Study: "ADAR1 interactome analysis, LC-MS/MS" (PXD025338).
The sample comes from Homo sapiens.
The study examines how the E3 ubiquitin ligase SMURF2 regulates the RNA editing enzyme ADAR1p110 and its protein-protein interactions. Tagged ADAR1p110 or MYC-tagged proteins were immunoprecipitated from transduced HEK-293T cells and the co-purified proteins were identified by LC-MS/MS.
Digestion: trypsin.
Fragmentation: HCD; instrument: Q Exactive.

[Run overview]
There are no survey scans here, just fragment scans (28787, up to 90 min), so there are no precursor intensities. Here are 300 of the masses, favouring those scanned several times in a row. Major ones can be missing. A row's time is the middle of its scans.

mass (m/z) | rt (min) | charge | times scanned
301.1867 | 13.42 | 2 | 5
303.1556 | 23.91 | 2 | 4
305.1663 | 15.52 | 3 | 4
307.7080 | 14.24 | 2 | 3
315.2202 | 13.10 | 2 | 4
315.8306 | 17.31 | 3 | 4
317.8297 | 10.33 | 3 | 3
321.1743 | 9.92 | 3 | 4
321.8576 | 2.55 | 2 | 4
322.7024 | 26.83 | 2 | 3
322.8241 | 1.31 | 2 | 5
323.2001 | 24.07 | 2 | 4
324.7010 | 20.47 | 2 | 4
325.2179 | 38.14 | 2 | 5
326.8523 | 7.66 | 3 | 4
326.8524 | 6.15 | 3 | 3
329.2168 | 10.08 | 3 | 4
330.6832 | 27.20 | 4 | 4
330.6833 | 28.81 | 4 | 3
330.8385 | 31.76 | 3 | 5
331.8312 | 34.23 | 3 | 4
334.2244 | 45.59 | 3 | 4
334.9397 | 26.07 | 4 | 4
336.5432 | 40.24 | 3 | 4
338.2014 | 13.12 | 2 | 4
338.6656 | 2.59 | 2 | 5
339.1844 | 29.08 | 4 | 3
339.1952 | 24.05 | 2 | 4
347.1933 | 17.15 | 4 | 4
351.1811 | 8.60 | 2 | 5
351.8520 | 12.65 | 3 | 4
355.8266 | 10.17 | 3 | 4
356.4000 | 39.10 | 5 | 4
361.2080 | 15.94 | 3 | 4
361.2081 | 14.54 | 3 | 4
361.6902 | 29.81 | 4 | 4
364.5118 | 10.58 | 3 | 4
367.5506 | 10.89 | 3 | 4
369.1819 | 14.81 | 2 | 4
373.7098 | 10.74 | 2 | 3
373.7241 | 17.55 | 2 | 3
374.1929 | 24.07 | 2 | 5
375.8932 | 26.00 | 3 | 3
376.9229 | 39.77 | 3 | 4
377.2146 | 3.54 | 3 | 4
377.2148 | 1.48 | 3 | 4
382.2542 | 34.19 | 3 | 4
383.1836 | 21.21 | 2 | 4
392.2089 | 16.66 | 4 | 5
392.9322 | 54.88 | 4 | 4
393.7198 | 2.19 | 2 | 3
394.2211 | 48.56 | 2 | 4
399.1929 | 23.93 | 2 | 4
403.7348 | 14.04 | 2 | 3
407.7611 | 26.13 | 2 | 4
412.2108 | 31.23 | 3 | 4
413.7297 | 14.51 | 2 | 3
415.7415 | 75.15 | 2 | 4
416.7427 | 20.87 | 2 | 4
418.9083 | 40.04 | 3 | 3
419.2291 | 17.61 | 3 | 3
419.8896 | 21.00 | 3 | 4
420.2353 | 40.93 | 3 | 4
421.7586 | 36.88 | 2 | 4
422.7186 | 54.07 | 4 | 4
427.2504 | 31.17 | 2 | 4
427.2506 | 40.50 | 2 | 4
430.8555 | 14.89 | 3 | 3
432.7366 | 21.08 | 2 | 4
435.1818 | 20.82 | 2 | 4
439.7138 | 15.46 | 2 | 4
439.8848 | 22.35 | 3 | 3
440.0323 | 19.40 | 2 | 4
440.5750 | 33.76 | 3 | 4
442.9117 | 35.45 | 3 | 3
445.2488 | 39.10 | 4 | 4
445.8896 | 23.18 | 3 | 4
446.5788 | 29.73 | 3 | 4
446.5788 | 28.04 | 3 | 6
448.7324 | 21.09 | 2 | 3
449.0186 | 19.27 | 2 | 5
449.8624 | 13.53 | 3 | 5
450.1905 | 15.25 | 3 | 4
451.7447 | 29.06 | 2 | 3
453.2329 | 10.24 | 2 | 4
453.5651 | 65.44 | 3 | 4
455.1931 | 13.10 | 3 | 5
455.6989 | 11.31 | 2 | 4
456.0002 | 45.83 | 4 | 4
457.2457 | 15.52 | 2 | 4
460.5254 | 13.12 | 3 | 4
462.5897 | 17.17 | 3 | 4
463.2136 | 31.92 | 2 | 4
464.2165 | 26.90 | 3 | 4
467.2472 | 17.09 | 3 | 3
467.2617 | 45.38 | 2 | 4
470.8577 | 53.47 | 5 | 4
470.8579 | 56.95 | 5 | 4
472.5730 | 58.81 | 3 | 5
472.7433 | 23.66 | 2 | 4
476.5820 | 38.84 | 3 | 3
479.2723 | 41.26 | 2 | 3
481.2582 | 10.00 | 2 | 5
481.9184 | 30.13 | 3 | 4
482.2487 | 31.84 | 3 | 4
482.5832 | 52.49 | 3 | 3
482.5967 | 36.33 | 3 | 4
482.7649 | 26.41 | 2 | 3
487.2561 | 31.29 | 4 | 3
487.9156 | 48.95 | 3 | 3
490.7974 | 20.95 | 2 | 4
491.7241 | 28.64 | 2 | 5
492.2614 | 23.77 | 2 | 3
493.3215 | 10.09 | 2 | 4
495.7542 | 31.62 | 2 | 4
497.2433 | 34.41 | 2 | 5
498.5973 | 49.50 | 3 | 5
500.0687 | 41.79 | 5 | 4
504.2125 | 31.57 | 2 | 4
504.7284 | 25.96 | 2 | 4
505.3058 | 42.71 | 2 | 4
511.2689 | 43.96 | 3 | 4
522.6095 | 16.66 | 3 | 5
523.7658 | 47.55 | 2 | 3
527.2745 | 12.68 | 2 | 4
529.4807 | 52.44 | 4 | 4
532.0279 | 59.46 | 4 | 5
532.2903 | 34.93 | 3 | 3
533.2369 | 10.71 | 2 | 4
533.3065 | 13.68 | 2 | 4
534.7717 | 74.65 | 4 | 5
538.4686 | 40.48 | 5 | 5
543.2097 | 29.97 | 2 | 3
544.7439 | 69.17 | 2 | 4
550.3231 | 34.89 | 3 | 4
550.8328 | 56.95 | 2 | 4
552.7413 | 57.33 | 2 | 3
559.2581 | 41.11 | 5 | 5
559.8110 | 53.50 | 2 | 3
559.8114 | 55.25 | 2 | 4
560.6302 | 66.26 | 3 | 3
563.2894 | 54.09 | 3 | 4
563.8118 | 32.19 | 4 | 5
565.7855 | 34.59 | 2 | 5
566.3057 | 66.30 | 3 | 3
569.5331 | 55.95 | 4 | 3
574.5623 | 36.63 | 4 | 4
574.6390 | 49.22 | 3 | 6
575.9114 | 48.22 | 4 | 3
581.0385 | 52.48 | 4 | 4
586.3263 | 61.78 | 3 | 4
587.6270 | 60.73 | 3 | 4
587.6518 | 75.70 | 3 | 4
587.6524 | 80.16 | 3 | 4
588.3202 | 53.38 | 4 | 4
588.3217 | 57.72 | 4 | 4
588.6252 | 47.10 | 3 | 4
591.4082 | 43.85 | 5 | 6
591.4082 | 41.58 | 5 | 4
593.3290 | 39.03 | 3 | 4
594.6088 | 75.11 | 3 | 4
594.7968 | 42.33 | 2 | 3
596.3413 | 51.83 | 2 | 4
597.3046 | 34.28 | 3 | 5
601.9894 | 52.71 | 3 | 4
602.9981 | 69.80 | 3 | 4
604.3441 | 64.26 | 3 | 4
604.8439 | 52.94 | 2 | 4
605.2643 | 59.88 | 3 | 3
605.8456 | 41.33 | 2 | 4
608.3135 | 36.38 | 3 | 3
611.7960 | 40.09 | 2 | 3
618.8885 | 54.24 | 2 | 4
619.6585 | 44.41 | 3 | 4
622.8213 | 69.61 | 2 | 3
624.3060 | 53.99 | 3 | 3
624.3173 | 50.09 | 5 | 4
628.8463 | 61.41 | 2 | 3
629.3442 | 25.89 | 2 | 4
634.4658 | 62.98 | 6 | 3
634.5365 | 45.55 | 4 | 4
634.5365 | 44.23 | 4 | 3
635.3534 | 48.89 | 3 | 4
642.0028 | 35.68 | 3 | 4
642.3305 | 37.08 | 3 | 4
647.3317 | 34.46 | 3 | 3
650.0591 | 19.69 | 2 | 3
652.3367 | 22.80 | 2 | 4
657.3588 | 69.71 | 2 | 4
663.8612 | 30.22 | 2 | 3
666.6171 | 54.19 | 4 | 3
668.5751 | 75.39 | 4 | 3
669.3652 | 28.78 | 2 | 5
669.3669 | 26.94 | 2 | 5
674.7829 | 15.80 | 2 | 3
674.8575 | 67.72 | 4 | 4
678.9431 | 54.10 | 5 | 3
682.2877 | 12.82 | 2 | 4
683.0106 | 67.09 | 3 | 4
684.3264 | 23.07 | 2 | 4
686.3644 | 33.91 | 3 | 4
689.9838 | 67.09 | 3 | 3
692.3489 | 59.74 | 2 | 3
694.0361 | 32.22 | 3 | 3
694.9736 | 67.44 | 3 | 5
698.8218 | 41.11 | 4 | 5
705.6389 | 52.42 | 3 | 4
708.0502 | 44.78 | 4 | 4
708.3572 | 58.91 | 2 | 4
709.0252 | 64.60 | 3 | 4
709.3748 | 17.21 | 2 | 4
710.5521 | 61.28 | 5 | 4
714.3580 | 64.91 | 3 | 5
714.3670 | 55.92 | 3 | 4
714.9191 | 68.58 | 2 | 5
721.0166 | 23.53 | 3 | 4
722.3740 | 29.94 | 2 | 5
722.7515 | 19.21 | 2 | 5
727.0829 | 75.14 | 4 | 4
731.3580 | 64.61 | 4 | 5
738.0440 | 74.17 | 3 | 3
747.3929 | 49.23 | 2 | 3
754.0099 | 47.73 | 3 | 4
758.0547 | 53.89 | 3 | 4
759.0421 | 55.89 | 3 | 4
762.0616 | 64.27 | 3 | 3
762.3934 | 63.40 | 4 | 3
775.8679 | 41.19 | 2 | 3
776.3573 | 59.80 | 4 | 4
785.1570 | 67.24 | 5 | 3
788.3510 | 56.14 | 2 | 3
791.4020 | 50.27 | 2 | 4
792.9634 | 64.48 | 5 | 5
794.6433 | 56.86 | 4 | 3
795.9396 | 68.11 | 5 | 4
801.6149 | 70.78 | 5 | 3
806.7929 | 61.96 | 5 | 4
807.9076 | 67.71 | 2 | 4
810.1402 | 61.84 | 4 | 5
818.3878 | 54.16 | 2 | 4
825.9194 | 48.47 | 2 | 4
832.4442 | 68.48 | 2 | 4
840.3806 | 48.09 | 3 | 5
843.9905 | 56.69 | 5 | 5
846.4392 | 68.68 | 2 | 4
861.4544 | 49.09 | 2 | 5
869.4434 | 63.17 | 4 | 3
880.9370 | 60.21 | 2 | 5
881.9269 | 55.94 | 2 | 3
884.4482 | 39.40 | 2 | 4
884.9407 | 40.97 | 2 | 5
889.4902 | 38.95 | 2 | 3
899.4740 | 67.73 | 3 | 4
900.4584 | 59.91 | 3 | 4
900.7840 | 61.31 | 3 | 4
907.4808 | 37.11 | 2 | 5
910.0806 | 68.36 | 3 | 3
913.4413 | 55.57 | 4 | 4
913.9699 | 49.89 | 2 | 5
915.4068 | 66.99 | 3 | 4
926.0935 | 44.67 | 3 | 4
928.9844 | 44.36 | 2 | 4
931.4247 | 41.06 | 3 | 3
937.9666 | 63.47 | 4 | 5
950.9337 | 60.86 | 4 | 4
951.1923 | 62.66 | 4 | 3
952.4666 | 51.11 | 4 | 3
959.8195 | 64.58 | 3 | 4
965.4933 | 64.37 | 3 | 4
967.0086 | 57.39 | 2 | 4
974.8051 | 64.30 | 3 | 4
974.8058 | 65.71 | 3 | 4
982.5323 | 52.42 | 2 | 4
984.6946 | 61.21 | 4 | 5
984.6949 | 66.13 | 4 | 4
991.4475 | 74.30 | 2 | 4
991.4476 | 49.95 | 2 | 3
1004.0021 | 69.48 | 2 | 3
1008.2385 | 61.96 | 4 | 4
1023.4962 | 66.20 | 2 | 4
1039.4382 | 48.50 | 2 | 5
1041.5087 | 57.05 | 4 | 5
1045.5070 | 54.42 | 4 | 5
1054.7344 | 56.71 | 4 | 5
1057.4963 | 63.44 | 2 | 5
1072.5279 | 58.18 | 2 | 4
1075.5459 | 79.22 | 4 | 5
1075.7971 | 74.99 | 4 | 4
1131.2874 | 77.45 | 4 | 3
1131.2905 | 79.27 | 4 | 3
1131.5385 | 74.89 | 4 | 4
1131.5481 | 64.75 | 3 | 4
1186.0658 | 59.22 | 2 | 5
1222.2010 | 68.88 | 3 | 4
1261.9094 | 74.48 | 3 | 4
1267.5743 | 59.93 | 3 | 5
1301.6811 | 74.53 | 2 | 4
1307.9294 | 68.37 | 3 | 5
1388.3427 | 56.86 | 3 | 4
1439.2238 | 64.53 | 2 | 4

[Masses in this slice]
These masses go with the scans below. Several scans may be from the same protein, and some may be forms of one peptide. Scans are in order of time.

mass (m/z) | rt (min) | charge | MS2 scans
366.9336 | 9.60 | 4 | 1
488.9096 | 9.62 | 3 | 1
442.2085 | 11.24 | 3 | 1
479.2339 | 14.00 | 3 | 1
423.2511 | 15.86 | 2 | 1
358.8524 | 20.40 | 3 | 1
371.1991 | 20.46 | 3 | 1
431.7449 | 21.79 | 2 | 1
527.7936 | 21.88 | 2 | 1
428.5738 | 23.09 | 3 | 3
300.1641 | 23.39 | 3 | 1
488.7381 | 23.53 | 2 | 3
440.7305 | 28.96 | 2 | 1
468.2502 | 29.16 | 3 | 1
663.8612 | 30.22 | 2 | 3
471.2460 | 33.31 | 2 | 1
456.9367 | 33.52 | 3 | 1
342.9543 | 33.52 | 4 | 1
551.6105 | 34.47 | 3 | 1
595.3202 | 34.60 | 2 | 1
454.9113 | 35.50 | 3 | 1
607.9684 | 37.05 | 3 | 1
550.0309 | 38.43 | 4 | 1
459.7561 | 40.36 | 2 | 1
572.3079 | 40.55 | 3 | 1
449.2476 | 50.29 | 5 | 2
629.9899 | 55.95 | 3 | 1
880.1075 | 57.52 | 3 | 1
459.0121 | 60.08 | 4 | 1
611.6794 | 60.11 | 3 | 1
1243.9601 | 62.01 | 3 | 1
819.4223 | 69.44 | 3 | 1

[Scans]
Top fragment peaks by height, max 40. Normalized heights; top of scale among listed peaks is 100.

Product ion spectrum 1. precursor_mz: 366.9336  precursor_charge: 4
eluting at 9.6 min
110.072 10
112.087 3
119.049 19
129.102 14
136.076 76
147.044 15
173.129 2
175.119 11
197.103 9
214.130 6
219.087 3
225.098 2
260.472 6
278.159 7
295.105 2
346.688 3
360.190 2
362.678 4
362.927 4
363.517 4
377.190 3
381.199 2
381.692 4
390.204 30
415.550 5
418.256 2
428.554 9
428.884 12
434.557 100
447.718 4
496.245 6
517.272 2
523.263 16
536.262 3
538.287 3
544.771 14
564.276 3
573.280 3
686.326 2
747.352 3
Proposed sequence: YGRPPDSHHSRR
Match confidence: probable, 90%
Runners-up: none close
Annotation: 175.119 y1, 418.256 y3, 278.159 y4²⁺, 346.688 y5²⁺, 390.204 y6²⁺, 260.472 y6³⁺, 447.718 y7²⁺, 496.245 y8²⁺, 544.771 y9²⁺, 363.517 y9³⁺, 415.550 y10³⁺, 434.557 y11³⁺, 377.190 b3, 686.326 b6, 538.287 y4-NH3, 381.199 y6-H2O²⁺, 381.692 y6-NH3²⁺, 536.262 y9-NH3²⁺, 362.678 prec-NH3⁴⁺, 197.103 internal-SH-CO, 214.130 internal-GR, 225.098 internal-SH, 110.072 imm H, 112.087 imm R-NH3, 136.076 imm Y, 362.927 prec-NH3⁴⁺ iso1

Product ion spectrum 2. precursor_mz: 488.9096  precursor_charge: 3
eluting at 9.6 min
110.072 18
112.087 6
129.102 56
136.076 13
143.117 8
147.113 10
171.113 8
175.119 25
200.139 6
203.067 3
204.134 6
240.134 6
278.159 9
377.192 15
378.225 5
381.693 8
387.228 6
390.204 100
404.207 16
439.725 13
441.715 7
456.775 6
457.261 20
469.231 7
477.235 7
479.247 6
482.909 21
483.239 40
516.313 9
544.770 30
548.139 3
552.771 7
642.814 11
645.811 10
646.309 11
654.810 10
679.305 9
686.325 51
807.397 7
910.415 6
Same neutral mass as scan 1, at another charge and at about the same time. Shared peaks include that scan's b3, b6, y1, y4²⁺, y6²⁺ and y9²⁺.
Proposed sequence: YGRPPDSHHSRR
Match confidence: probable, 90%
Runners-up: none close
Annotation: 175.119 y1, 278.159 y4²⁺, 390.204 y6²⁺, 544.770 y9²⁺, 377.192 b3, 686.325 b6, 910.415 b8, 645.811 b11²⁺, 381.693 y6-NH3²⁺, 642.814 y11-NH3²⁺, 482.909 prec-H2O³⁺, 483.239 prec-NH3³⁺, 203.067 internal-DS, 110.072 imm H, 112.087 imm R-NH3, 136.076 imm Y, 646.309 b11²⁺ iso1

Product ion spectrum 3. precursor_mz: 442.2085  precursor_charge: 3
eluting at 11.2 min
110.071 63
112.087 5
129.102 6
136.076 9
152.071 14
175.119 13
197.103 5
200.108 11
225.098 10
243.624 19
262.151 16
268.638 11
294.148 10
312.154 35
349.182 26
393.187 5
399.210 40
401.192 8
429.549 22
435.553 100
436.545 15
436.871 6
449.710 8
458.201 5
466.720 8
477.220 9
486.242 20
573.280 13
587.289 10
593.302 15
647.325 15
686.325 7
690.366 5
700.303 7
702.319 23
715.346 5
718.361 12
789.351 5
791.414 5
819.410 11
Proposed sequence: none found

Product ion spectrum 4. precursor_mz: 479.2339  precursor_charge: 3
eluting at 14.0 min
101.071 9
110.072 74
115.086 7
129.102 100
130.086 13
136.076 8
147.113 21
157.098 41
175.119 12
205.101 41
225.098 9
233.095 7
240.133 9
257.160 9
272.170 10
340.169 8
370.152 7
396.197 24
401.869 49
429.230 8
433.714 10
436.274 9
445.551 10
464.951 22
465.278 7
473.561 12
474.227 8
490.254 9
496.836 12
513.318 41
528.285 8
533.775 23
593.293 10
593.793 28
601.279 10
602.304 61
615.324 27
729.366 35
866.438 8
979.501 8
Proposed sequence: TMHSIHNSQQPR
Match confidence: secure, 99%
Runners-up: none close
Annotation: 175.119 y1, 272.170 y2, 528.285 y4, 615.324 y5, 729.366 y6, 866.438 y7, 433.714 y7²⁺, 979.501 y8, 490.254 y8²⁺, 533.775 y9²⁺, 602.304 y10²⁺, 401.869 y10³⁺, 445.551 y11³⁺, 233.095 b2, 370.152 b3, 593.293 y10-H2O²⁺, 593.793 y10-NH3²⁺, 205.101 a2, 473.561 prec-NH3³⁺, 225.098 internal-HS, 101.071 imm Q, 110.072 imm H

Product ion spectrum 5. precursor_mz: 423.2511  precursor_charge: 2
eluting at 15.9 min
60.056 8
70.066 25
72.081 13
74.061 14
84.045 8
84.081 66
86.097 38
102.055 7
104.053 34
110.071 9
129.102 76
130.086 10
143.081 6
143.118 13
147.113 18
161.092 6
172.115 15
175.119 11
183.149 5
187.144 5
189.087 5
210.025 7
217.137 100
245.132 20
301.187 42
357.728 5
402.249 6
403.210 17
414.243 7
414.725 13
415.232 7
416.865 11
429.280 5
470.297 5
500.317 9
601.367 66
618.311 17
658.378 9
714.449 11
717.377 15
Proposed sequence: MITAKPGK
Match confidence: secure, 99%
Runners-up: none close
Annotation: 147.113 y1, 301.187 y3, 429.280 y4, 500.317 y5, 601.367 y6, 714.449 y7, 357.728 y7²⁺, 245.132 b2, 129.102 y1-H2O, 130.086 y1-NH3, 217.137 a2, 414.243 prec-H2O²⁺, 70.066 imm P, 74.061 imm T, 84.081 imm K-NH3, 86.097 imm L/I, 104.053 imm M

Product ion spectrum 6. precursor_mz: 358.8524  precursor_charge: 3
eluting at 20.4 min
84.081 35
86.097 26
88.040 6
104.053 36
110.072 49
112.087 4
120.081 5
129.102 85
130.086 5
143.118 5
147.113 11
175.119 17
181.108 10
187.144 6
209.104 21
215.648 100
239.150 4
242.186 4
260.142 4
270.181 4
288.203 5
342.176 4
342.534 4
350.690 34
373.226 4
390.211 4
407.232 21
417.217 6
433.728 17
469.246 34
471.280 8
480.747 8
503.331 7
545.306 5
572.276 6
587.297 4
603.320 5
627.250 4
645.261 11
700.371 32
Proposed sequence: HASFSDVRR
Match confidence: secure, 99%
Runners-up: none close
Annotation: 175.119 y1, 215.648 y3²⁺, 390.211 y6²⁺, 433.728 y7²⁺, 469.246 y8²⁺, 209.104 b2, 645.261 b6, 627.250 b6-H2O, 181.108 a2, 88.040 imm D, 110.072 imm H, 112.087 imm R-NH3, 120.081 imm F

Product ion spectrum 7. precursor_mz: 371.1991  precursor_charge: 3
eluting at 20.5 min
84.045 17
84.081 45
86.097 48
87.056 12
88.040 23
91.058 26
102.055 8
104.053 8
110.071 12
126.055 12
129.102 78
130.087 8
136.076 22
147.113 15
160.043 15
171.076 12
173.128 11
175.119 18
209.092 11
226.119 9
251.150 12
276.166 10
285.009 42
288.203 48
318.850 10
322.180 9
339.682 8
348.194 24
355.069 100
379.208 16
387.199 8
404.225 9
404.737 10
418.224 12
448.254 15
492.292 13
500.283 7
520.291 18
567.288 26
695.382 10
Proposed sequence: ESSLKYQTR
Match confidence: probable, 90%
Runners-up: none close
Annotation: 175.119 y1, 276.166 y2, 404.225 y3, 567.288 y4, 695.382 y5, 348.194 y5²⁺, 404.737 y6²⁺, 448.254 y7²⁺, 387.199 y3-NH3, 339.682 y5-NH3²⁺, 102.055 a1, 84.045 imm E-H2O, 84.081 imm K-NH3, 86.097 imm L/I, 136.076 imm Y

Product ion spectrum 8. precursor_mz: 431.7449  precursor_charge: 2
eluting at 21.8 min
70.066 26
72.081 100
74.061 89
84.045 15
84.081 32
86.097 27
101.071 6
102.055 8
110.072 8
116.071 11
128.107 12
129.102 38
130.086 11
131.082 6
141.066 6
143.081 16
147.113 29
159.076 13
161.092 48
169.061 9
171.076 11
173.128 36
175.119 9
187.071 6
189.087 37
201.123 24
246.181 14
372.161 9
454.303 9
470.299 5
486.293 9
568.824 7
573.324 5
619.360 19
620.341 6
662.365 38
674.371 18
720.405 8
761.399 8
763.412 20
Proposed sequence: VTGGMK[Carbamyl]VK
Match confidence: probable, 90%
Runners-up: none close
Annotation: 147.113 y1, 246.181 y2, 662.365 y6, 763.412 y7, 201.123 b2, 129.102 y1-H2O, 130.086 y1-NH3, 173.128 a2, 72.081 imm V, 74.061 imm T, 84.081 imm K-NH3

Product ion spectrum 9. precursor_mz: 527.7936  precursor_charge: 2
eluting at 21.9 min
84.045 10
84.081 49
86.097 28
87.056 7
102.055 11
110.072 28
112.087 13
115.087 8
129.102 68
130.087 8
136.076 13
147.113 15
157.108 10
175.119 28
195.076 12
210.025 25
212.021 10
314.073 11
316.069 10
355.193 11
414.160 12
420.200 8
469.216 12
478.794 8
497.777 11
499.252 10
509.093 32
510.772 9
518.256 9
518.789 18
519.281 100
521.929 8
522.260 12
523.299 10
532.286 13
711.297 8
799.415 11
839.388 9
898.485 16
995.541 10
Proposed sequence: RVFEKYGR
Match confidence: secure, 98%
Runners-up: none close
Annotation: 175.119 y1, 523.299 y4, 799.415 y6, 898.485 y7, 532.286 b4, 157.108 y1-H2O, 518.789 prec-H2O²⁺, 519.281 prec-NH3²⁺, 84.045 imm E-H2O, 84.081 imm K-NH3, 102.055 imm E, 112.087 imm R-NH3, 136.076 imm Y

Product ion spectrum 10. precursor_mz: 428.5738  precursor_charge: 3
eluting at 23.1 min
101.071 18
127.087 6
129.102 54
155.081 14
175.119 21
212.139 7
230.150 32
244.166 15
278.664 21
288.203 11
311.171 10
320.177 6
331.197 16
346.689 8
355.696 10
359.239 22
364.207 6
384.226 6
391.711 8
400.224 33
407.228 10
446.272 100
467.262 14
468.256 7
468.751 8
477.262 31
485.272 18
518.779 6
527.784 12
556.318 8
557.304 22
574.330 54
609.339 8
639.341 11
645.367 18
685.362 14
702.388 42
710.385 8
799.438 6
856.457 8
Proposed sequence: TKTPGPGAQSALR
Match confidence: secure, 98%
Runners-up: none close
Annotation: 175.119 y1, 288.203 y2, 359.239 y3, 446.272 y4, 574.330 y5, 645.367 y6, 702.388 y7, 799.438 y8, 400.224 y8²⁺, 856.457 y9, 477.262 y10²⁺, 527.784 y11²⁺, 230.150 b2, 331.197 b3, 485.272 b5, 639.341 b7, 320.177 b7²⁺, 710.385 b8, 355.696 b8²⁺, 556.318 y5-H2O, 557.304 y5-NH3, 278.664 y5-H2O²⁺, 685.362 y7-NH3, 391.711 y8-NH3²⁺, 468.256 y10-H2O²⁺, 468.751 y10-NH3²⁺, 518.779 y11-H2O²⁺, 212.139 b2-H2O, 467.262 b5-H2O, 311.171 b7-H2O²⁺, 346.689 b8-H2O²⁺, 127.087 internal-PG-CO, 155.081 internal-PG, 384.226 internal-KTPG, 101.071 imm Q

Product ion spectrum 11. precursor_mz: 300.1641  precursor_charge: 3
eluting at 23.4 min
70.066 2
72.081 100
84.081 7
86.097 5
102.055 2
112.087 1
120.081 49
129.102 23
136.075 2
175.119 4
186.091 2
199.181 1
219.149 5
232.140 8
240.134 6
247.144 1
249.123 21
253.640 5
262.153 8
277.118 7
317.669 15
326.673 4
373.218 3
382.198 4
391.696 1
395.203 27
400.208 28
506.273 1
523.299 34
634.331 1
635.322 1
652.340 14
Proposed sequence: VFEKYGR
Match confidence: secure, 99%
Runners-up: none close
Annotation: 175.119 y1, 232.140 y2, 395.203 y3, 523.299 y4, 262.153 y4²⁺, 652.340 y5, 326.673 y5²⁺, 400.208 y6²⁺, 247.144 b2, 506.273 y4-NH3, 253.640 y4-NH3²⁺, 634.331 y5-H2O, 317.669 y5-H2O²⁺, 391.696 y6-NH3²⁺, 219.149 a2, 249.123 internal-FE-CO, 277.118 internal-FE, 72.081 imm V, 84.081 imm K-NH3, 102.055 imm E, 112.087 imm R-NH3, 120.081 imm F, 136.075 imm Y

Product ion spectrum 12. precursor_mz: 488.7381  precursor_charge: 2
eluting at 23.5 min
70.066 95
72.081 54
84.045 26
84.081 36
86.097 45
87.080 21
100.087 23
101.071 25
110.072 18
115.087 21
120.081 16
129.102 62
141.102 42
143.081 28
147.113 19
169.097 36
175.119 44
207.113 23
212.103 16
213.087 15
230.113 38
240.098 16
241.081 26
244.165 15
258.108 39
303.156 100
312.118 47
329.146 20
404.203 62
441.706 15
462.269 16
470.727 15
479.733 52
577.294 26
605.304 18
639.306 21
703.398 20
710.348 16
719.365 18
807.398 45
Proposed sequence: QEAQMELK
Match confidence: outside chance, 20%
Runners-up: EQEQSSLR [outside chance, 15%]
Annotation, taking the likeliest candidate: 147.113 y1, 719.365 y6, 258.108 b2, 329.146 b3, 129.102 y1-H2O, 240.098 b2-H2O, 241.081 b2-NH3, 312.118 b3-NH3, 101.071 a1, 230.113 a2, 479.733 prec-H2O²⁺, 84.045 imm E-H2O, 84.081 imm K-NH3, 86.097 imm L/I

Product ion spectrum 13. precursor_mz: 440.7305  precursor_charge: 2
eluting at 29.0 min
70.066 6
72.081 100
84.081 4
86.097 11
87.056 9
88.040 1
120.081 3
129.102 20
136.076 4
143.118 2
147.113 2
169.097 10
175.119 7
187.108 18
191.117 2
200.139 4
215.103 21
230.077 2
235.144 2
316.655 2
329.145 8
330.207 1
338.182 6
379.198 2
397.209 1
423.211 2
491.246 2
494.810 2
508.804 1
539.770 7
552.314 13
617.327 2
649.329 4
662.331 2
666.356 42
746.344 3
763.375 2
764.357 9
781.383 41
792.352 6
Proposed sequence: VDNLTYR
Match confidence: secure, 99%
Runners-up: none close
Annotation: 175.119 y1, 338.182 y2, 552.314 y4, 666.356 y5, 781.383 y6, 215.103 b2, 329.145 b3, 649.329 y5-NH3, 763.375 y6-H2O, 764.357 y6-NH3, 187.108 a2, 230.077 internal-DN, 72.081 imm V, 86.097 imm L/I, 87.056 imm N, 88.040 imm D, 136.076 imm Y

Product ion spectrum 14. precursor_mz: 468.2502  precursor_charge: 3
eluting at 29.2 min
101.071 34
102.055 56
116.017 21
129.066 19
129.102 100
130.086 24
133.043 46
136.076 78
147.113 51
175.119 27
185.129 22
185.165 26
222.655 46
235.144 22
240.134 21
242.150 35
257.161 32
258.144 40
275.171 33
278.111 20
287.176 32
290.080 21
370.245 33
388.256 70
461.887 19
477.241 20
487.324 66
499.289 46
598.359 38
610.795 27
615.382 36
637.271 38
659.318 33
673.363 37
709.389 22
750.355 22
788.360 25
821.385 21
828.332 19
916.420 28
Proposed sequence: KQLEC[Carbamidomethyl]EQVLQK
Match confidence: secure, 99%
Runners-up: none close
Annotation: 147.113 y1, 275.171 y2, 388.256 y3, 487.324 y4, 615.382 y5, 257.161 b2, 370.245 b3, 499.289 b4, 659.318 b5, 788.360 b6, 916.420 b7, 129.102 y1-H2O, 130.086 y1-NH3, 258.144 y2-NH3, 598.359 y5-NH3, 240.134 b2-NH3, 242.150 internal-QL, 290.080 internal-EC[Carbamidomethyl], 101.071 imm Q, 102.055 imm E, 133.043 imm C(cam)

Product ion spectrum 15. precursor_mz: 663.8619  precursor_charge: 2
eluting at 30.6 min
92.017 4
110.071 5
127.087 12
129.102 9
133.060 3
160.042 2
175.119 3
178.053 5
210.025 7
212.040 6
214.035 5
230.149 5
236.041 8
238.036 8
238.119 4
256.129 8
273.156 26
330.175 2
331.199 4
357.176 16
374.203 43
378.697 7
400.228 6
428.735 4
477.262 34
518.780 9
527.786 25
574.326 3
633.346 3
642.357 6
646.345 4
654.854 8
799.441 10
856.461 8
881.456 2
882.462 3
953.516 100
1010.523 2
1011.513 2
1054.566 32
Relative to scan 10, the neutral mass is about 43.01 Da heavier. Shared peaks include scan 10's y1, y5, y8, y8²⁺, y9, y10²⁺ and y11²⁺. Moved by the same mass: that scan's b2 to 273.156, b3 to 374.203.
Proposed sequence: TK[Carbamyl]TPGPGAQSALR
Match confidence: uncertain, 55%
Runners-up: [Carbamyl]-TKTPGPGAQSALR [outside chance, 35%]
Annotation, taking the likeliest candidate: 175.119 y1, 574.326 y5, 799.441 y8, 400.228 y8²⁺, 856.461 y9, 428.735 y9²⁺, 953.516 y10, 477.262 y10²⁺, 1054.566 y11, 527.786 y11²⁺, 273.156 b2, 374.203 b3, 518.780 y11-H2O²⁺, 256.129 b2-NH3, 357.176 b3-NH3, 654.854 prec-H2O²⁺

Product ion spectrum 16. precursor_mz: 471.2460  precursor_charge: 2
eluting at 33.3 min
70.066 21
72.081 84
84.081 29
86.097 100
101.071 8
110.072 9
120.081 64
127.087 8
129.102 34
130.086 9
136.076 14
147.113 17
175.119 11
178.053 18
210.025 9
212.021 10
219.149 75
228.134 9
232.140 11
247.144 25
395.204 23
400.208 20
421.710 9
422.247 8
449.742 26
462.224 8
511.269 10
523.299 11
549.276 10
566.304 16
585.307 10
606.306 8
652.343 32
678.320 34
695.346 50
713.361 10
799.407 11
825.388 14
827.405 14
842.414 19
Relative to scan 11, this peptide measures about 43.01 Da heavier. The peaks in common include that scan's b2, y1, y2 and y3. Moved by the same mass, divided by the ion's charge: that scan's y4 to 566.304, y5 to 695.346, y6²⁺ to 421.710.
Proposed sequence: VFEK[Carbamyl]YGR
Match confidence: probable, 90%
Runners-up: none close
Annotation: 175.119 y1, 232.140 y2, 395.204 y3, 566.304 y4, 695.346 y5, 842.414 y6, 421.710 y6²⁺, 247.144 b2, 549.276 y4-NH3, 678.320 y5-NH3, 825.388 y6-NH3, 219.149 a2, 72.081 imm V, 120.081 imm F, 136.076 imm Y

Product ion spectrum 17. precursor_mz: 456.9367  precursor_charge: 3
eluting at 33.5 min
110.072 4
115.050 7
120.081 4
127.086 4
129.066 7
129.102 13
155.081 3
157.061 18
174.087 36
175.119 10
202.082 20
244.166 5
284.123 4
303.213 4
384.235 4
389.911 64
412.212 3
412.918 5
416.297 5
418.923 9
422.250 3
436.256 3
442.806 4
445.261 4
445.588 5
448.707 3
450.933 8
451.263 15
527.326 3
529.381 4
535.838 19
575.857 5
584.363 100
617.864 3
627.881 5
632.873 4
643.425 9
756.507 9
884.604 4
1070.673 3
Proposed sequence: NSPGEKINLLKR
Match confidence: secure, 99%
Runners-up: none close
Annotation: 175.119 y1, 303.213 y2, 416.297 y3, 529.381 y4, 643.425 y5, 756.507 y6, 884.604 y7, 442.806 y7²⁺, 1070.673 y9, 535.838 y9²⁺, 584.363 y10²⁺, 389.911 y10³⁺, 627.881 y11²⁺, 418.923 y11³⁺, 202.082 b2, 527.326 y9-NH3²⁺, 174.087 a2, 450.933 prec-H2O³⁺, 451.263 prec-NH3³⁺, 127.086 internal-PG-CO, 155.081 internal-PG, 284.123 internal-PGE

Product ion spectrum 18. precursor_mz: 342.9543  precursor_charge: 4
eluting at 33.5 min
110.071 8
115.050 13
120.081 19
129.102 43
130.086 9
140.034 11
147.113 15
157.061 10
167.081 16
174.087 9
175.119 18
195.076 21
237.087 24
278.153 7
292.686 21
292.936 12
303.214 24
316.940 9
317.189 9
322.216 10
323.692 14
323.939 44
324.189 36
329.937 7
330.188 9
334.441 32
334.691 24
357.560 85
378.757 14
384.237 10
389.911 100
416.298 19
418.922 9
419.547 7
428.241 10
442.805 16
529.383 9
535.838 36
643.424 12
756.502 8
The same neutral mass as scan 17, in a different charge state and at about the same time. Shared peaks include scan 17's y3, y4, y5, y6, y7²⁺, y9²⁺, y10³⁺ and y11³⁺.
Proposed sequence: NSPGEKINLLKR
Match confidence: secure, 99%
Runners-up: none close
Annotation: 175.119 y1, 303.214 y2, 416.298 y3, 529.383 y4, 643.424 y5, 322.216 y5²⁺, 756.502 y6, 378.757 y6²⁺, 442.805 y7²⁺, 535.838 y9²⁺, 357.560 y9³⁺, 389.911 y10³⁺, 292.686 y10⁴⁺, 418.922 y11³⁺, 174.087 a2, 292.936 y10⁴⁺ iso1

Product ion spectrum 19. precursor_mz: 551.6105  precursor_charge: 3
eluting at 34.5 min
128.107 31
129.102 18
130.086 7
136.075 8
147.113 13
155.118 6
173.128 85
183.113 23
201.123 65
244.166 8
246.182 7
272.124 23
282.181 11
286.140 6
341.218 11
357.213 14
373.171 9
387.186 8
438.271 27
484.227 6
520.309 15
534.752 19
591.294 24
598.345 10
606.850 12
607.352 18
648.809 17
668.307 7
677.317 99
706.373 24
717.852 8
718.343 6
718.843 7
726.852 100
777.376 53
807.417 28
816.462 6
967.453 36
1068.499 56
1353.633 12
Proposed sequence: VTVGDITC[Carbamidomethyl]TGEGTSKK
Match confidence: secure, 99%
Runners-up: none close
Annotation: 147.113 y1, 520.309 y5, 706.373 y7, 807.417 y8, 967.453 y9, 484.227 y9²⁺, 1068.499 y10, 534.752 y10²⁺, 591.294 y11²⁺, 648.809 y12²⁺, 1353.633 y13, 677.317 y13²⁺, 726.852 y14²⁺, 777.376 y15²⁺, 201.123 b2, 357.213 b4, 129.102 y1-H2O, 130.086 y1-NH3, 668.307 y13-H2O²⁺, 717.852 y14-H2O²⁺, 718.343 y14-NH3²⁺, 183.113 b2-H2O, 282.181 b3-H2O, 173.128 a2, 272.124 internal-VGD, 286.140 internal-GDI, 373.171 internal-TVGD, 387.186 internal-GDIT, 718.843 y14-NH3²⁺ iso1

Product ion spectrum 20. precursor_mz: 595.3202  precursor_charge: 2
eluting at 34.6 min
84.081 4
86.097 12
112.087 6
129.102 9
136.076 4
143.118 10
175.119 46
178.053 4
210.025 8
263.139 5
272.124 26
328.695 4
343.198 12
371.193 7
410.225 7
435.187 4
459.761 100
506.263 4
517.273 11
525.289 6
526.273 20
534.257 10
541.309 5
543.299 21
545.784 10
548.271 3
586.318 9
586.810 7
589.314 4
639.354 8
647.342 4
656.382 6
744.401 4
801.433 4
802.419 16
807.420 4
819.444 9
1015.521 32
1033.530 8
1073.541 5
Proposed sequence: VGDVYIPRDR
Match confidence: secure, 99%
Runners-up: none close
Annotation: 175.119 y1, 543.299 y4, 656.382 y5, 328.695 y5²⁺, 819.444 y6, 410.225 y6²⁺, 459.761 y7²⁺, 1033.530 y8, 517.273 y8²⁺, 545.784 y9²⁺, 272.124 b3, 371.193 b4, 534.257 b5, 647.342 b6, 744.401 b7, 1015.521 b9, 525.289 y4-H2O, 526.273 y4-NH3, 639.354 y5-NH3, 801.433 y6-H2O, 802.419 y6-NH3, 1073.541 y9-NH3, 129.102 a2, 343.198 a4, 506.263 a5, 586.318 prec-H2O²⁺, 586.810 prec-NH3²⁺, 263.139 internal-VY, 435.187 internal-GDVY, 86.097 imm L/I, 112.087 imm R-NH3, 136.076 imm Y

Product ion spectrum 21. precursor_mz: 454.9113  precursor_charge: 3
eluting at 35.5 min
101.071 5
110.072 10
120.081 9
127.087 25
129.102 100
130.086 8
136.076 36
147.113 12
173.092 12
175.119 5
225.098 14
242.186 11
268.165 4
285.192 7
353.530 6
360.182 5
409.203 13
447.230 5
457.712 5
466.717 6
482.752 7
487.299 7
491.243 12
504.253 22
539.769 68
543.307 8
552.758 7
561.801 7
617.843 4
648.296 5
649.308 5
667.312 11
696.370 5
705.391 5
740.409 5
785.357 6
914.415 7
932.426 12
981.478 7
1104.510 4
Proposed sequence: unidentified

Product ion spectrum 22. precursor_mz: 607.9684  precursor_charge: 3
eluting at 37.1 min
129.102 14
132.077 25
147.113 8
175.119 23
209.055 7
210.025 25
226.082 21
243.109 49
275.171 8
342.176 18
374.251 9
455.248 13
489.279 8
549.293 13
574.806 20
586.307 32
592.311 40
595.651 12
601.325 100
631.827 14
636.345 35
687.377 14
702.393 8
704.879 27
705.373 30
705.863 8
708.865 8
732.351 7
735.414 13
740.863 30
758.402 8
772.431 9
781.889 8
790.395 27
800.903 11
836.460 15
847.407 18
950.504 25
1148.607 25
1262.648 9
Proposed sequence: NQVAM[Oxidation]NPTNTVFDAKR
Match confidence: secure, 99%
Runners-up: none close
Annotation: 175.119 y1, 374.251 y3, 489.279 y4, 636.345 y5, 735.414 y6, 836.460 y7, 950.504 y8, 1148.607 y10, 574.806 y10²⁺, 1262.648 y11, 631.827 y11²⁺, 740.863 y13²⁺, 790.395 y14²⁺, 243.109 b2, 342.176 b3, 708.865 y13-CH4SO²⁺, 732.351 y13-NH3²⁺, 758.402 y14-CH4SO²⁺, 781.889 y14-NH3²⁺, 226.082 b2-NH3

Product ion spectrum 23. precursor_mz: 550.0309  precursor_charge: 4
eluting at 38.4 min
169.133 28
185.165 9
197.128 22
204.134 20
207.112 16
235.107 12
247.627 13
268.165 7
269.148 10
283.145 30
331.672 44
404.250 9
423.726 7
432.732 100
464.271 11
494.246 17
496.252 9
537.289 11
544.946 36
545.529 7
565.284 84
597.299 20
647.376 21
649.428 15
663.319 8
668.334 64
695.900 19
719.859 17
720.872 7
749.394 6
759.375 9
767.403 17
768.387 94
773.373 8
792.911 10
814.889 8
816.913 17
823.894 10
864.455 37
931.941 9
Proposed sequence: HRAEAPPLEREDSGTFSLGK
Match confidence: probable, 90%
Runners-up: none close
Annotation: 204.134 y2, 404.250 y4, 663.319 y12²⁺, 719.859 y13²⁺, 768.387 y14²⁺, 816.913 y15²⁺, 544.946 y15³⁺, 494.246 b4, 247.627 b4²⁺, 565.284 b5, 283.145 b5²⁺, 331.672 b6²⁺, 773.373 b14²⁺, 823.894 b15²⁺, 814.889 b15-H2O²⁺, 931.941 b17-H2O²⁺, 537.289 a5, 545.529 prec-H2O⁴⁺, 207.112 internal-FS-CO, 235.107 internal-FS

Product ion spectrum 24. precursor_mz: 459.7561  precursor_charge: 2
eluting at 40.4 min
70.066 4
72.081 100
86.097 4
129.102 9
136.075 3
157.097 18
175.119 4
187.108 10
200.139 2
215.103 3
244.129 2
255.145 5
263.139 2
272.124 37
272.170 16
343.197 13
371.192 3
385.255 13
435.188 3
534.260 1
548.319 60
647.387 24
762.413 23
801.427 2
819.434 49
Relative to scan 20, this peptide measures about 271.13 Da lighter. Shared peaks include scan 20's b3, b4, b5 and y1. Shifted by that mass: scan 20's y4 to 272.170 (y2 here), y5 to 385.255 (y3 here), y6 to 548.319 (y4 here), y8 to 762.413 (y6 here).
Proposed sequence: VGDVYIPR
Match confidence: secure, 99%
Runners-up: none close
Annotation: 175.119 y1, 272.170 y2, 385.255 y3, 548.319 y4, 647.387 y5, 762.413 y6, 819.434 y7, 157.097 b2, 272.124 b3, 371.192 b4, 534.260 b5, 255.145 y2-NH3, 801.427 y7-H2O, 129.102 a2, 244.129 a3, 343.197 a4, 187.108 internal-DV-CO, 215.103 internal-DV, 263.139 internal-VY, 435.188 internal-GDVY, 70.066 imm P, 72.081 imm V, 86.097 imm L/I, 136.075 imm Y

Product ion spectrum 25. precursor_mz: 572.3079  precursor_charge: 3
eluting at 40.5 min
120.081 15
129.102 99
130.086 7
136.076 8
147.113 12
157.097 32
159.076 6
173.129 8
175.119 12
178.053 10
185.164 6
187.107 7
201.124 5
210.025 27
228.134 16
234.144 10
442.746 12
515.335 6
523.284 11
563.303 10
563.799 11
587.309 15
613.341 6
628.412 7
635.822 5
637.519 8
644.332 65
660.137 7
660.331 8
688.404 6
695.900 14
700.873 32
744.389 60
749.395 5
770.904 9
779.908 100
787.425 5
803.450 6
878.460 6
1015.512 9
Proposed sequence: GVASLNQSALSRPMQR
Match confidence: probable, 90%
Runners-up: none close
Annotation: 175.119 y1, 523.284 y9²⁺, 587.309 y10²⁺, 644.332 y11²⁺, 700.873 y12²⁺, 744.389 y13²⁺, 779.908 y14²⁺, 157.097 b2, 228.134 b3, 770.904 b15²⁺, 635.822 y11-NH3²⁺, 129.102 a2, 159.076 internal-AS, 173.129 internal-SL-CO, 201.124 internal-SL

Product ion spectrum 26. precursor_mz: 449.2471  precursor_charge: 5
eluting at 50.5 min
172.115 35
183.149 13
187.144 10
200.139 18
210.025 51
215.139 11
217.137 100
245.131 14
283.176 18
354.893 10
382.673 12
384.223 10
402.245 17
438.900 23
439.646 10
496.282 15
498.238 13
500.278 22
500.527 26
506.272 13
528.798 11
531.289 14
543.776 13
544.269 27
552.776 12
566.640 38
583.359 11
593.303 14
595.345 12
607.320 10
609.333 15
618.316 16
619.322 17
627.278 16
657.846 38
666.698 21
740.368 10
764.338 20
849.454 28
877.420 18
Proposed sequence: MITAKPGKTPIQVLHEYGMK
Match confidence: probable, 90%
Runners-up: none close
Annotation: 498.238 y4, 627.278 y5, 764.338 y6, 382.673 y6²⁺, 877.420 y7, 552.776 y9²⁺, 657.846 y11²⁺, 438.900 y11³⁺, 849.454 y15²⁺, 566.640 y15³⁺, 666.698 y18³⁺, 245.131 b2, 543.776 y9-H2O²⁺, 544.269 y9-NH3²⁺, 217.137 a2, 187.144 internal-IT-CO, 200.139 internal-AK, 215.139 internal-IT, 283.176 internal-KPG, 384.223 internal-PGKT

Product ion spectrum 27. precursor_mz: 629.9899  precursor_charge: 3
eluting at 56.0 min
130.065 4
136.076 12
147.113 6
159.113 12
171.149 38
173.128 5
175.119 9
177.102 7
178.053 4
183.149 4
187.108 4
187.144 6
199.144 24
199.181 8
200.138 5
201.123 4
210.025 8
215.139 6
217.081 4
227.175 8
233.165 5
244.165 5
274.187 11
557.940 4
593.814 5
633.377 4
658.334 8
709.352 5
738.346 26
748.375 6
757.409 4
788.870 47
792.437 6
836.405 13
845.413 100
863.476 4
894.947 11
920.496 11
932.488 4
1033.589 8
Proposed sequence: VVLTC[Carbamidomethyl]ELC[Carbamidomethyl]RPWAEVR
Match confidence: secure, 99%
Runners-up: none close
Annotation: 175.119 y1, 274.187 y2, 593.814 y9²⁺, 658.334 y10²⁺, 738.346 y11²⁺, 788.870 y12²⁺, 845.413 y13²⁺, 894.947 y14²⁺, 199.144 b2, 836.405 y13-H2O²⁺, 171.149 a2, 187.144 internal-LT-CO, 215.139 internal-LT

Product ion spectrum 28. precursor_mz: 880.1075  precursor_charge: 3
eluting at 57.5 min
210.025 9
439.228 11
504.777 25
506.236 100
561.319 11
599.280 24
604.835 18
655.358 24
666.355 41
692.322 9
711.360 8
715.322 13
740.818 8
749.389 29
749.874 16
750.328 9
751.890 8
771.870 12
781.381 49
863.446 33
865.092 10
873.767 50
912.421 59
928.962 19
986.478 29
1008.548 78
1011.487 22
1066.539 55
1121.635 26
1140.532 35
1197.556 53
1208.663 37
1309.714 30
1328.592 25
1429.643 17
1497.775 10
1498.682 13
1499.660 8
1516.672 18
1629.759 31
Proposed sequence: [Carbamyl]-SYGRPPPDVEGMTSLKVDNLTYR
Match confidence: uncertain, 40%
Runners-up: none close
Annotation: 439.228 y3, 666.355 y5, 781.381 y6, 1008.548 y8, 504.777 y8²⁺, 1121.635 y9, 561.319 y9²⁺, 1208.663 y10, 604.835 y10²⁺, 1309.714 y11, 655.358 y11²⁺, 1497.775 y13, 749.389 y13²⁺, 863.446 y15²⁺, 1066.539 y19²⁺, 1499.660 b14-H2O, 750.328 b14-H2O²⁺

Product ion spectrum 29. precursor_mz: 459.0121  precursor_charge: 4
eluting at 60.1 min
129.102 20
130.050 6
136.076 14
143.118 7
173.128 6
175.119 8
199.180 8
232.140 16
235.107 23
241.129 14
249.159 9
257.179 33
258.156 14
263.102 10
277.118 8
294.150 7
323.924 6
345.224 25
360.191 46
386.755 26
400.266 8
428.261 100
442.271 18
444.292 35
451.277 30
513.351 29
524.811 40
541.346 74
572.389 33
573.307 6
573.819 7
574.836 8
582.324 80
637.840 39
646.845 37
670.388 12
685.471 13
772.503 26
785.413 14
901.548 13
Proposed sequence: TRLGLEDFESLKVIGR
Match confidence: secure, 99%
Runners-up: none close
Annotation: 175.119 y1, 232.140 y2, 345.224 y3, 444.292 y4, 572.389 y5, 685.471 y6, 772.503 y7, 386.755 y7²⁺, 901.548 y8, 451.277 y8²⁺, 524.811 y9²⁺, 582.324 y10²⁺, 646.845 y11²⁺, 258.156 b2, 428.261 b4, 541.346 b5, 670.388 b6, 785.413 b7, 442.271 y8-H2O²⁺, 637.840 y11-H2O²⁺, 241.129 b2-NH3, 400.266 a4, 513.351 a5, 235.107 internal-DF-CO, 263.102 internal-DF, 277.118 internal-FE

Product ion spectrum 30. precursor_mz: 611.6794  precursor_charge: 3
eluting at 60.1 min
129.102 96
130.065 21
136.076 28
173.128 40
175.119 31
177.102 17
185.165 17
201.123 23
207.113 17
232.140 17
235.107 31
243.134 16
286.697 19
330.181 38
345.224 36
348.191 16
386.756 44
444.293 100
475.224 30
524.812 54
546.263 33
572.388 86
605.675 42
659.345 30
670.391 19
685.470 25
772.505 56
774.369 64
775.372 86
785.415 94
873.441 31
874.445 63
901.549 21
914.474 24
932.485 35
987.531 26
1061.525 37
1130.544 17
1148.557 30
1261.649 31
Same neutral mass as scan 29, in a different charge state and at about the same time. The peaks in common include that scan's y3, y4, y5, y6, y7, y7²⁺, y8 and y9²⁺.
Proposed sequence: TRLGLEDFESLKVIGR
Match confidence: secure, 99%
Runners-up: none close
Annotation: 175.119 y1, 232.140 y2, 345.224 y3, 444.293 y4, 572.388 y5, 286.697 y5²⁺, 685.470 y6, 772.505 y7, 386.756 y7²⁺, 901.549 y8, 524.812 y9²⁺, 670.391 b6, 785.415 b7, 932.485 b8, 1061.525 b9, 1148.557 b10, 1261.649 b11, 914.474 b8-H2O, 1130.544 b10-H2O, 605.675 prec-H2O³⁺, 173.128 internal-SL-CO, 201.123 internal-SL, 243.134 internal-LE

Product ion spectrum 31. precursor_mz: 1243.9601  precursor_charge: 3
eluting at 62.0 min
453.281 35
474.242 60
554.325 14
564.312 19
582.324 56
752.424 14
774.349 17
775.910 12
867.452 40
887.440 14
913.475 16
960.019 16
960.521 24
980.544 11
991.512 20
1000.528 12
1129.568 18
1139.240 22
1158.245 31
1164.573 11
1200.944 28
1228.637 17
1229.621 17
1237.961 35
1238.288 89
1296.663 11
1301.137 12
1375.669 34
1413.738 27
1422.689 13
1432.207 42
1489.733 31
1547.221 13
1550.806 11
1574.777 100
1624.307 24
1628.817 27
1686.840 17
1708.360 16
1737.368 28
Proposed sequence: [Acetyl]-SKGPAVGIDLGTTYSC[Carbamidomethyl]VGVFQHGKVEIIANDQGNR
Match confidence: secure, 98%
Runners-up: none close
Annotation: 474.242 y4, 774.349 y7, 887.440 y8, 1000.528 y9, 1129.568 y10, 1228.637 y11, 1413.738 y13, 1550.806 y14, 775.910 y14²⁺, 913.475 y16²⁺, 991.512 y18²⁺, 1164.573 y21²⁺, 1375.669 y25²⁺, 1432.207 y26²⁺, 1574.777 y29²⁺, 1624.307 y30²⁺, 1708.360 y32²⁺, 1139.240 y32³⁺, 1158.245 y33³⁺, 1200.944 y34³⁺, 582.324 b6, 752.424 b8, 867.452 b9, 980.544 b10, 1489.733 b15, 1301.137 b25²⁺, 1628.817 b31²⁺, 564.312 b6-H2O, 1237.961 prec-H2O³⁺, 1238.288 prec-NH3³⁺

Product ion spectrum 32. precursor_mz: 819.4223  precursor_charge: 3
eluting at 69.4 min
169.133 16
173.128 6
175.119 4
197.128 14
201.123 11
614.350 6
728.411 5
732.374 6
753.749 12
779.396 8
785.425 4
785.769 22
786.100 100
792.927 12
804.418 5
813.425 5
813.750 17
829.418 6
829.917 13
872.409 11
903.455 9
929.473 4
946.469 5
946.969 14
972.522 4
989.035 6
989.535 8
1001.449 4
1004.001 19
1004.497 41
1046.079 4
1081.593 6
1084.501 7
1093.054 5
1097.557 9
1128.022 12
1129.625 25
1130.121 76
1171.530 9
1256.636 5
Proposed sequence: RAGELTEDEVERVITIMQNPR
Match confidence: probable, 90%
Runners-up: none close
Annotation: 175.119 y1, 972.522 y8, 614.350 y10²⁺, 728.411 y12²⁺, 792.927 y13²⁺, 872.409 b8, 1001.449 b9, 1093.054 b19²⁺, 813.425 prec-H2O³⁺, 813.750 prec-NH3³⁺

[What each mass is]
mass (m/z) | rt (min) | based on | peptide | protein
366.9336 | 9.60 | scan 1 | YGRPPDSHHSRR | SRSF2
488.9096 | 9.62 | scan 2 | YGRPPDSHHSRR | SRSF2
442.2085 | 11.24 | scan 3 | no label | -
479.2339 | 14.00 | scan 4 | TMHSIHNSQQPR | SPATS2
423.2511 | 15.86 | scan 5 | MITAKPGK | PRKRA
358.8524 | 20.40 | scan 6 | HASFSDVRR | TRMT2A
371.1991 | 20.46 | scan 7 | ESSLKYQTR | BUB3
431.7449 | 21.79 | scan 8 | VTGGMK[Carbamyl]VK | RPS14
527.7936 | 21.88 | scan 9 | RVFEKYGR | SRSF2 (or a close relative)
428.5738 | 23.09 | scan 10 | TKTPGPGAQSALR | RPS14
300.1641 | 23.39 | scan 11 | VFEKYGR | SRSF2 (or a close relative)
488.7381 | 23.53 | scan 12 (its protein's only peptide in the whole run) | QEAQMELK (only a guess) | CCDC198, if the peptide is right (rests on one peptide)
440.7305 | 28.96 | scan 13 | VDNLTYR | SRSF2 (or a close relative)
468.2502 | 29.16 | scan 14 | KQLEC[Carbamidomethyl]EQVLQK | TRMT2A
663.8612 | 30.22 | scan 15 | TK[Carbamyl]TPGPGAQSALR (site uncertain) | RPS14
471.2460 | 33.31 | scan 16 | VFEK[Carbamyl]YGR | SRSF2 (or a close relative)
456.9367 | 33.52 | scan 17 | NSPGEKINLLKR | PRKRA
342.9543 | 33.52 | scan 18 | NSPGEKINLLKR | PRKRA
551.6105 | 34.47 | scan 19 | VTVGDITC[Carbamidomethyl]TGEGTSKK | PRKRA
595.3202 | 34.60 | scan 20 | VGDVYIPRDR | SRSF2
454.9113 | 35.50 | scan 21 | no label | -
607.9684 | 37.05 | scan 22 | NQVAM[Oxidation]NPTNTVFDAKR | HSPA8
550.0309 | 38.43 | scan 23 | HRAEAPPLEREDSGTFSLGK | PRKRA
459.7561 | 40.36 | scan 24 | VGDVYIPR | SRSF2 (or a close relative)
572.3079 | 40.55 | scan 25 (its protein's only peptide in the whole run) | GVASLNQSALSRPMQR | RC3H2 (rests on one peptide)
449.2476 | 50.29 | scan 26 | MITAKPGKTPIQVLHEYGMK | PRKRA
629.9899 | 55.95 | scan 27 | VVLTC[Carbamidomethyl]ELC[Carbamidomethyl]RPWAEVR | OBSL1
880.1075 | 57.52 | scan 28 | [Carbamyl]-SYGRPPPDVEGMTSLKVDNLTYR (only a guess) | SRSF2, if the peptide is right
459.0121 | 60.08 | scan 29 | TRLGLEDFESLKVIGR | STK38
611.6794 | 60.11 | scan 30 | TRLGLEDFESLKVIGR | STK38
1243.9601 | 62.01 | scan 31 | [Acetyl]-SKGPAVGIDLGTTYSC[Carbamidomethyl]VGVFQHGKVEIIANDQGNR | HSPA8
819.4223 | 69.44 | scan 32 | RAGELTEDEVERVITIMQNPR | RPS18

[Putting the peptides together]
- Scans 1, 2, 9, 11, 13, 16, 20 and 24: 6 peptides of Serine/arginine-rich splicing factor 2 (SRSF2, Q01130). These scans cover residues 18-24, 32-49 and 92-103 of its 221 residues. 4 of the peptides could also come from a close relative. Scan 28 may belong here too.
- Scans 5, 17, 18, 19, 23 and 26: 5 peptides of Interferon-inducible double-stranded RNA-dependent protein kinase activator A (PRKRA, O75569). These scans cover residues 6-45, 70-85 and 220-231 of its 313 residues.
- Scans 6 and 14: 2 peptides of tRNA (uracil-5-)-methyltransferase homolog A (TRMT2A, Q8IZ69). These scans cover residues 83-91 and 187-197 of its 625 residues.
- Scans 8, 10 and 15: 2 peptides of Small ribosomal subunit protein uS11 (RPS14, P62263). These scans cover residues 56-63 and 105-117 of its 151 residues.
- Scans 22 and 31: 2 peptides of Heat shock cognate 71 kDa protein (HSPA8, P11142). These scans cover residues 2-36 and 57-72 of its 646 residues.